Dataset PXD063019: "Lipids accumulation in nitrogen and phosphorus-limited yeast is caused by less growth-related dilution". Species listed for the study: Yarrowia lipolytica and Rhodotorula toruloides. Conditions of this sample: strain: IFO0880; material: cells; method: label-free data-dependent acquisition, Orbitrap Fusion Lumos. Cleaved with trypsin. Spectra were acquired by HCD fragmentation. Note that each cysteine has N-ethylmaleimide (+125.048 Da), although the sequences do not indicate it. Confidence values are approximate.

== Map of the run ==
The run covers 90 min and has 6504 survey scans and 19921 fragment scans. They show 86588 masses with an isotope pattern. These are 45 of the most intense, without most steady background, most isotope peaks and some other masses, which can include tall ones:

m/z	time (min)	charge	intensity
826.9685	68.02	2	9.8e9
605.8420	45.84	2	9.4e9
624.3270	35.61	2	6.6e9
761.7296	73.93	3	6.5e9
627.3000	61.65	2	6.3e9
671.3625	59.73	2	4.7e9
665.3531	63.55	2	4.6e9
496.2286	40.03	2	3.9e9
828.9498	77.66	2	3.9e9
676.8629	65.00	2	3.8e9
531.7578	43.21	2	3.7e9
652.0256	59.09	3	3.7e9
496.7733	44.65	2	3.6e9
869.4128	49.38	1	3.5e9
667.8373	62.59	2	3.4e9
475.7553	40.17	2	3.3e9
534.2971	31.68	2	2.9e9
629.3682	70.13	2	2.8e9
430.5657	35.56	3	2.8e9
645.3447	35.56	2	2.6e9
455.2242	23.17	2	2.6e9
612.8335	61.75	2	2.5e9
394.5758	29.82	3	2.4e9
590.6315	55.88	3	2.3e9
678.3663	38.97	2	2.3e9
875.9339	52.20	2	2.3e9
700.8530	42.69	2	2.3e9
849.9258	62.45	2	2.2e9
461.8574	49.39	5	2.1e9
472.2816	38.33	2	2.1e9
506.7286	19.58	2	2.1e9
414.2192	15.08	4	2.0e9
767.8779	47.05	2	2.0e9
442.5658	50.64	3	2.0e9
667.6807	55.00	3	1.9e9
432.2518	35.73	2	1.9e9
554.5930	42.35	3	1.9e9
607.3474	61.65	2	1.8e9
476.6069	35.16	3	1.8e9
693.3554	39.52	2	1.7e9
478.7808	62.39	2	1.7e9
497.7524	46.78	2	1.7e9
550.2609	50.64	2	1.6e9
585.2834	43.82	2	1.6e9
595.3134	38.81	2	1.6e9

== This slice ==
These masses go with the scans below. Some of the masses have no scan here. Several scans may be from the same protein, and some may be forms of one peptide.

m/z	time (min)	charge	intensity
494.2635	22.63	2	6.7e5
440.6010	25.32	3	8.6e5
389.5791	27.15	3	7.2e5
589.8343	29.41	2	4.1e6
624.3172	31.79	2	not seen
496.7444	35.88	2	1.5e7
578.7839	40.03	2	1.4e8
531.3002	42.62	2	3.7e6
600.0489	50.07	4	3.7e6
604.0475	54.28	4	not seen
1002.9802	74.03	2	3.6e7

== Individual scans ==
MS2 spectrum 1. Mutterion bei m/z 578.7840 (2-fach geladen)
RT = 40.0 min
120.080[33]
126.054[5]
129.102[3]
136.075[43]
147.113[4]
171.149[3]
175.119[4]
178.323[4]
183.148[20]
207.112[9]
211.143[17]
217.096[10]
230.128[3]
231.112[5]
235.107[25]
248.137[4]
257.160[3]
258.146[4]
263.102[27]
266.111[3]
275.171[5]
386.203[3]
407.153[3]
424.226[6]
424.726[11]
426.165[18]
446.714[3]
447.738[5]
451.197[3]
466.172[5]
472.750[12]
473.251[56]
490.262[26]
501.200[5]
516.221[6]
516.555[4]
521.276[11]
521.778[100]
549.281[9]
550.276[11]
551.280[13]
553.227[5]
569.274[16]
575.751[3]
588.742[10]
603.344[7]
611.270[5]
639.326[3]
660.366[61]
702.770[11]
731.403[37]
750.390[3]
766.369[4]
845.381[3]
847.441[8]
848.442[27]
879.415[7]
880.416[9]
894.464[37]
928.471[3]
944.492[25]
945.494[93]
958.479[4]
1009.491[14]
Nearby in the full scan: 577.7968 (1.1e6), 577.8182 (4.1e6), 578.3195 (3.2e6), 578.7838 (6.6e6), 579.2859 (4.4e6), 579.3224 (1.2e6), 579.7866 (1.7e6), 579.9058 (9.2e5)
Candidates, best first:
* FDYAGISQQK [very high]
Assignments: imm(F) 120.080 | y1-H2O 129.102 | imm(Y) 136.075 | y1 147.113 | a2 235.107 | y2-H2O 257.160 | y2-NH3 258.146 | b2 263.102 | y2 275.171 | y3-NH3 386.203 | internal DYAG 407.153 | b3 426.165 | y8++ 447.738 | y4 490.262 | y5 603.344 | y6 660.366 | y7 731.403 | y8 894.464 | y9 1009.491

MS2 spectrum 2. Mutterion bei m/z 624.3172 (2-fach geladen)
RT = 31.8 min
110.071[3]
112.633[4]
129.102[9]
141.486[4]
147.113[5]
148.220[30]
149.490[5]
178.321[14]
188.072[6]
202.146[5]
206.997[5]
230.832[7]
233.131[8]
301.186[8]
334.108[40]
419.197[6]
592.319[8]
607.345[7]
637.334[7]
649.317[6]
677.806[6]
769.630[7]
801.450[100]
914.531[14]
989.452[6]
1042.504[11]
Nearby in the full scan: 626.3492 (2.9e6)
Candidates, best first:
* ADM(+15.99)LPSQTAAVK [moderate]
Assignments: y1-H2O 129.102 | y1 147.113 | b3 334.108 | p-CH4SO++ 592.319 | y8 801.450 | y9 914.531

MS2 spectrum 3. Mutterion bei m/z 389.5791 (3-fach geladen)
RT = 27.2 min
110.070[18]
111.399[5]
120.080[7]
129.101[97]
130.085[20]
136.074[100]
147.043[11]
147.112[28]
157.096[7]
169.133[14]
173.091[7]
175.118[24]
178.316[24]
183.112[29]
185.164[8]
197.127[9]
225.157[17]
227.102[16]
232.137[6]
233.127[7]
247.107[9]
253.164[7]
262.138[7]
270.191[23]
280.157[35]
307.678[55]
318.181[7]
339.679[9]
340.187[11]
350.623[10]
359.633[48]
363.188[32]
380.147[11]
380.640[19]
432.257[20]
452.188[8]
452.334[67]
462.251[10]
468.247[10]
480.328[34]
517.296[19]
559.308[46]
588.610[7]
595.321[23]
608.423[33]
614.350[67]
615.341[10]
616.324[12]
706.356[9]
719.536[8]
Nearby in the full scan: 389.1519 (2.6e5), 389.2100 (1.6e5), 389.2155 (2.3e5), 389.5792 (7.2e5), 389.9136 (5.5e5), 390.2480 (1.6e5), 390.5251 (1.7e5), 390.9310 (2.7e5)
Candidates, best first:
* RLPIKPVTDK [very high]
Assignments: y1-H2O 129.101 | y1-NH3 130.085 | y1 147.112 | y3-H2O++ 173.091 | b3-H2O++ 175.118 | b2-NH3 253.164 | y2 262.138 | b2 270.191 | y5++ 280.157 | y3 363.188 | a4 452.334 | y4 462.251 | b4 480.328 | y5 559.308 | b5 608.423

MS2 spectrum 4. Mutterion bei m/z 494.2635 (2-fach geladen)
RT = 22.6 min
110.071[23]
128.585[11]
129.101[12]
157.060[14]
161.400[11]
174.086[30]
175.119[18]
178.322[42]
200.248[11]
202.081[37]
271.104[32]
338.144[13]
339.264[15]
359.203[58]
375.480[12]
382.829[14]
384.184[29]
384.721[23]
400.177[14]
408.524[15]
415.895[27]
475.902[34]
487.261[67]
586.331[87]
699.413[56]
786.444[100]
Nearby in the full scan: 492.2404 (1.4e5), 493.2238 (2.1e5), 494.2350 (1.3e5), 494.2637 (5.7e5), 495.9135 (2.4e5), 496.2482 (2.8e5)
Candidates, best first:
* NSSLVQPSR [very high]
Assignments: a2 174.086 | y1 175.119 | b2 202.081 | b3-H2O 271.104 | y3 359.203 | b4-H2O 384.184 | y7-H2O++ 384.721 | y4 487.261 | y5 586.331 | y6 699.413 | y7 786.444

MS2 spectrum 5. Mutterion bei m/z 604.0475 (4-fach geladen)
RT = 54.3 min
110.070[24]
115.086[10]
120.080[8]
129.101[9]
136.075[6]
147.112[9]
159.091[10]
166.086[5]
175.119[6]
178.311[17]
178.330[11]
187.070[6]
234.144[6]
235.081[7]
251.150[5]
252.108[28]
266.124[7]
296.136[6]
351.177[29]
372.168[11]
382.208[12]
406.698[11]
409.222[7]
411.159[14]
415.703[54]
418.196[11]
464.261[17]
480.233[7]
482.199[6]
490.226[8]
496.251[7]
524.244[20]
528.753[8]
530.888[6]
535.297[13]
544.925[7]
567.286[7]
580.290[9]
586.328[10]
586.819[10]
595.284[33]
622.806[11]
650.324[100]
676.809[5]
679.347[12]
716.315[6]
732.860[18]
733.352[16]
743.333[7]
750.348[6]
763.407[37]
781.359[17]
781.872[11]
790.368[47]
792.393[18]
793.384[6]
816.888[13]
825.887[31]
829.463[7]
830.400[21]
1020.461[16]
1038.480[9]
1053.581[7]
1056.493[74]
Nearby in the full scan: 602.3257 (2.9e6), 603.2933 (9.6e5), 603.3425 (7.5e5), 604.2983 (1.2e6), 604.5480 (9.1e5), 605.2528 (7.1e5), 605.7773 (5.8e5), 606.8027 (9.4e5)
Candidates, best first:
* NHVLADLADGTHIPEPH(+15.99)ASTSSK [high]
Assignments: imm(H) 110.070 | y1-H2O 129.101 | y1 147.112 | internal AD 187.070 | y2 234.144 | b2-NH3 235.081 | internal HI 251.150 | b2 252.108 | internal GTH 296.136 | b3 351.177 | b7++ 382.208 | y8-H2O++ 406.698 | internal GTHI 409.222 | internal DGTH 411.159 | y8++ 415.703 | b4 464.261 | y10++ 528.753 | b5 535.297 | y6 580.290 | b12++ 622.806 | b6 650.324 | b13++ 679.347 | y7-NH3 716.315 | y14++ 732.860 | y7 733.352 | b7 763.407 | y15-H2O++ 781.359 | y15++ 790.368 | b15++ 792.393 | y16-H2O++ 816.888 | y16++ 825.887 | y8 830.400 | y10-H2O 1038.480 | y10 1056.493

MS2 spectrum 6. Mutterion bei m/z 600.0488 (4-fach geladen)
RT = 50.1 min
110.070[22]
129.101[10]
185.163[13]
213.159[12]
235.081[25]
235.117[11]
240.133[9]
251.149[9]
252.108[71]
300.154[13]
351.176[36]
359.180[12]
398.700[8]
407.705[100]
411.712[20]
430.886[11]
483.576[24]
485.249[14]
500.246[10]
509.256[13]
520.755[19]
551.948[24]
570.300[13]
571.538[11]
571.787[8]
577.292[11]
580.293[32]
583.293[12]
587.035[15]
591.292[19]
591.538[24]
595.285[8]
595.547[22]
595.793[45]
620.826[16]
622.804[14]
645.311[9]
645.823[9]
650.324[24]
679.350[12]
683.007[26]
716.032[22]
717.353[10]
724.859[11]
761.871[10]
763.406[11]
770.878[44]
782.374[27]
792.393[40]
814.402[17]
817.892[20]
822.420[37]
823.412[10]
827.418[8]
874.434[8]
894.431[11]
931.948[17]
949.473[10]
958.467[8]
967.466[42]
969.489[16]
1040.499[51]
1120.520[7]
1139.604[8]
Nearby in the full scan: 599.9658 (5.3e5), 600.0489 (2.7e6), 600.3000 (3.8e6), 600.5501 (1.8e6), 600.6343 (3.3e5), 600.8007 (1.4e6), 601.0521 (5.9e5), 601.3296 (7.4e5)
Against scan 5, the neutral mass is about 15.99 Da lighter. Shared peaks include scan 5's b2, b3, b6, b7, b12++, b13++, b15++ and y6. Shifted by that mass, divided by the ion's charge: scan 5's y7 to 717.353, y8 to 814.402, y8++ to 407.705, y10 to 1040.499, y10++ to 520.755.
Candidates, best first:
* NHVLADLADGTHIPEPHASTSSK [very high]
Assignments: imm(H) 110.070 | y1-H2O 129.101 | internal VL-CO 185.163 | internal VL 213.159 | b2-NH3 235.081 | internal PH 235.117 | internal HI 251.149 | b2 252.108 | internal LAD 300.154 | b3 351.176 | y7++ 359.180 | y8-H2O++ 398.700 | y8++ 407.705 | y12+++ 430.886 | y14+++ 483.576 | y5 509.256 | y10++ 520.755 | y22++++ 571.538 | y22++++ 13C 571.787 | y11++ 577.292 | y6 580.293 | y17+++ 583.293 | p-H2O++++ 595.547 | p-NH3++++ 595.793 | b12++ 622.804 | y19+++ 645.311 | y12++ 645.823 | b6 650.324 | b13++ 679.350 | y20+++ 683.007 | y21+++ 716.032 | y7 717.353 | y14++ 724.859 | b7 763.406 | y15++ 782.374 | b15++ 792.393 | y8 814.402 | y16++ 817.892 | y17++ 874.434 | y18++ 931.948 | b9 949.473 | y19-H2O++ 958.467 | y19++ 967.466 | y10 1040.499

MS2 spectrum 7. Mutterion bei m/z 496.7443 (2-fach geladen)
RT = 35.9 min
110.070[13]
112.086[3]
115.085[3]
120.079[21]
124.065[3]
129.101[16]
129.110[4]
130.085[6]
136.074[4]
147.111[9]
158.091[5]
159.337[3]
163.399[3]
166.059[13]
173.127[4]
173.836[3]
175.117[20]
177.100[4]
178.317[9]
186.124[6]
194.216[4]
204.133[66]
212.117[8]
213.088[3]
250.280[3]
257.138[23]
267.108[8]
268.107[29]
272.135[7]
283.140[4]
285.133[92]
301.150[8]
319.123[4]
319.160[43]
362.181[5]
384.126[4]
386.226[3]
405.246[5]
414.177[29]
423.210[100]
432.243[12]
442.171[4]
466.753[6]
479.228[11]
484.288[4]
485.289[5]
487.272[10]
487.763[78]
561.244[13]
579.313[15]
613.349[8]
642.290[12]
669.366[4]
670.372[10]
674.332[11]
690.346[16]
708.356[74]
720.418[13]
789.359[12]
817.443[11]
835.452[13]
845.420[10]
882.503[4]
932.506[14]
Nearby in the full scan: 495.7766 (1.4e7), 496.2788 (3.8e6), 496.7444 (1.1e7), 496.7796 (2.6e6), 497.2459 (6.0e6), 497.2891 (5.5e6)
Candidates, best first:
* FHEFIDGK [very high]
Assignments: imm(H) 110.070 | imm(F) 120.079 | y1-H2O 129.101 | y1-NH3 130.085 | y1 147.111 | y2-H2O 186.124 | y2 204.133 | a2 257.138 | internal HE 267.108 | b2 285.133 | y3-H2O 301.150 | y3 319.160 | b3 414.177 | y7++ 423.210 | y4 432.243 | b4 561.244 | y5 579.313 | b5 674.332 | y6-H2O 690.346 | y6 708.356 | b6 789.359 | y7 845.420

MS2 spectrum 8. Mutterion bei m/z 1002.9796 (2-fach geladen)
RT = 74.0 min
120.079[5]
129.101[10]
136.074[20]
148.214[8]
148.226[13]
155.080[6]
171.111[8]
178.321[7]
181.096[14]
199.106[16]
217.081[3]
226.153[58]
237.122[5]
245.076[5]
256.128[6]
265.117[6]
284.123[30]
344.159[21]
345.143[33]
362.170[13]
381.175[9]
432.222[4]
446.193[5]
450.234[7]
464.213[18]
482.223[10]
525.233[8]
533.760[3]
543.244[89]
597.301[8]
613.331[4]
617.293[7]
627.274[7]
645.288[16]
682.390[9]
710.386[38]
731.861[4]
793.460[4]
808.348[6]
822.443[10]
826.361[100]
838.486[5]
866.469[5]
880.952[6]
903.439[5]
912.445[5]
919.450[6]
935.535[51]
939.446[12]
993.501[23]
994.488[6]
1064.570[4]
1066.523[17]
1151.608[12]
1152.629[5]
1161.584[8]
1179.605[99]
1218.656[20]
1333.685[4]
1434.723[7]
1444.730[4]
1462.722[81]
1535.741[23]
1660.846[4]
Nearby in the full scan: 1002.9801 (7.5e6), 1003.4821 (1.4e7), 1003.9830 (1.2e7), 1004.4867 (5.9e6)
Candidates, best first:
* DEPKPPPSAFLPGEPTYY [very high]
Assignments: imm(F) 120.079 | imm(Y) 136.074 | internal PG 155.080 | internal PT-CO 171.111 | internal PT-H2O 181.096 | internal PT 199.106 | a2 217.081 | internal PK 226.153 | internal TY-CO 237.122 | b2 245.076 | internal PSA 256.128 | internal TY 265.117 | internal PGE 284.123 | internal PTY-H2O 344.159 | y2 345.143 | internal PTY 362.170 | internal PGEP 381.175 | y3 446.193 | internal PPPSA 450.234 | internal PGEPT 482.223 | y4-H2O 525.233 | b10++ 533.760 | y4 543.244 | internal PPPSAF 597.301 | internal PPSAFL 613.331 | internal PGEPTY 645.288 | b14++ 731.861 | y7-H2O 808.348 | y7 826.361 | y16++ 880.952 | b17-H2O++ 903.439 | b17++ 912.445 | b9 919.450 | y8 939.446 | b10 1066.523 | a11 1151.608 | b11-H2O 1161.584 | b11 1179.605 | b13 1333.685 | a14 1434.723 | b14 1462.722 | y14 1535.741

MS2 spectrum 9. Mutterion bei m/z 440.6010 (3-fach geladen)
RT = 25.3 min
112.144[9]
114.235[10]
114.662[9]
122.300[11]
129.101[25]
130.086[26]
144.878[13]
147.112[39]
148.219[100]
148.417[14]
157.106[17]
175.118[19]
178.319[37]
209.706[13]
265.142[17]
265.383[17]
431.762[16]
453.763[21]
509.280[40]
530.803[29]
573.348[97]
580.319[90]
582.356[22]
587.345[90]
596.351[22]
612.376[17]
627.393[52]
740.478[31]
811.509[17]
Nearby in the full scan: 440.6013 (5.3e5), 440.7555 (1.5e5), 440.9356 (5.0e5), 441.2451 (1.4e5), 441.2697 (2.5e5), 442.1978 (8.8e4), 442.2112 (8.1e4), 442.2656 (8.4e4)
Candidates, best first:
* RPPSAALGRPGIK [very high]
Assignments: y1-H2O 129.101 | y1-NH3 130.086 | y1 147.112 | b9++ 453.763 | b5 509.280 | b11++ 530.803 | y12-H2O++ 573.348 | b6 580.319 | y12++ 582.356 | b12++ 587.345 | y6 627.393 | y7 740.478 | y8 811.509

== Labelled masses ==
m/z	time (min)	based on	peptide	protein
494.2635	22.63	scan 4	NSSLVQPSR	BY PROTMAP: gi|342320734|gb|EGU12673.1| Proteophosphoglycan ppg4 [Rhodotorula glutinis ATCC 204091] (A0A0K3C4U4)
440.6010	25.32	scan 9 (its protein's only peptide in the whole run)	RPPSAALGRPGIK	CoA-transferase family III domain-containing protein (A0A0K3C9I9) (rests on one peptide)
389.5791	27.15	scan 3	RLPIKPVTDK	Proteophosphoglycan ppg4 (A0A0K3CEM5)
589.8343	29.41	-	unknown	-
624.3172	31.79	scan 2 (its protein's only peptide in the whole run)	ADM(+15.99)LPSQTAAVK (uncertain)	Vacuolar protein sorting-associated protein 35 (A0A061BEH6), if the peptide is right (rests on one peptide)
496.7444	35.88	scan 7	FHEFIDGK	RHTO0S05e06348g1_1 (A0A061AZ67)
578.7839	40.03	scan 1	FDYAGISQQK	Proteophosphoglycan ppg4 (A0A0K3CEM5)
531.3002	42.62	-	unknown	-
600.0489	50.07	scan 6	NHVLADLADGTHIPEPHASTSSK	BY PROTMAP: gi|342320734|gb|EGU12673.1| Proteophosphoglycan ppg4 [Rhodotorula glutinis ATCC 204091] (A0A0K3C4U4)
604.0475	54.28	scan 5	NHVLADLADGTHIPEPH(+15.99)ASTSSK	BY PROTMAP: gi|342320734|gb|EGU12673.1| Proteophosphoglycan ppg4 [Rhodotorula glutinis ATCC 204091] (A0A0K3C4U4)
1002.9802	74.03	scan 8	DEPKPPPSAFLPGEPTYY	Proteophosphoglycan ppg4 (A0A0K3CEM5)

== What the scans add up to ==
- Scans 1, 3 and 8: 3 peptides of Proteophosphoglycan ppg4 (FGENESH: predicted gene_5.406, A0A0K3CEM5). These scans cover residues 314-341 and 572-581 of its 730 residues.
- Scans 4, 5 and 6: 2 peptides of BY PROTMAP: gi|342320734|gb|EGU12673.1| Proteophosphoglycan ppg4 [Rhodotorula glutinis ATCC 204091] (FGENESH: predicted gene_1.530, A0A0K3C4U4). These scans cover residues 351-373 and 598-606 of its 1547 residues.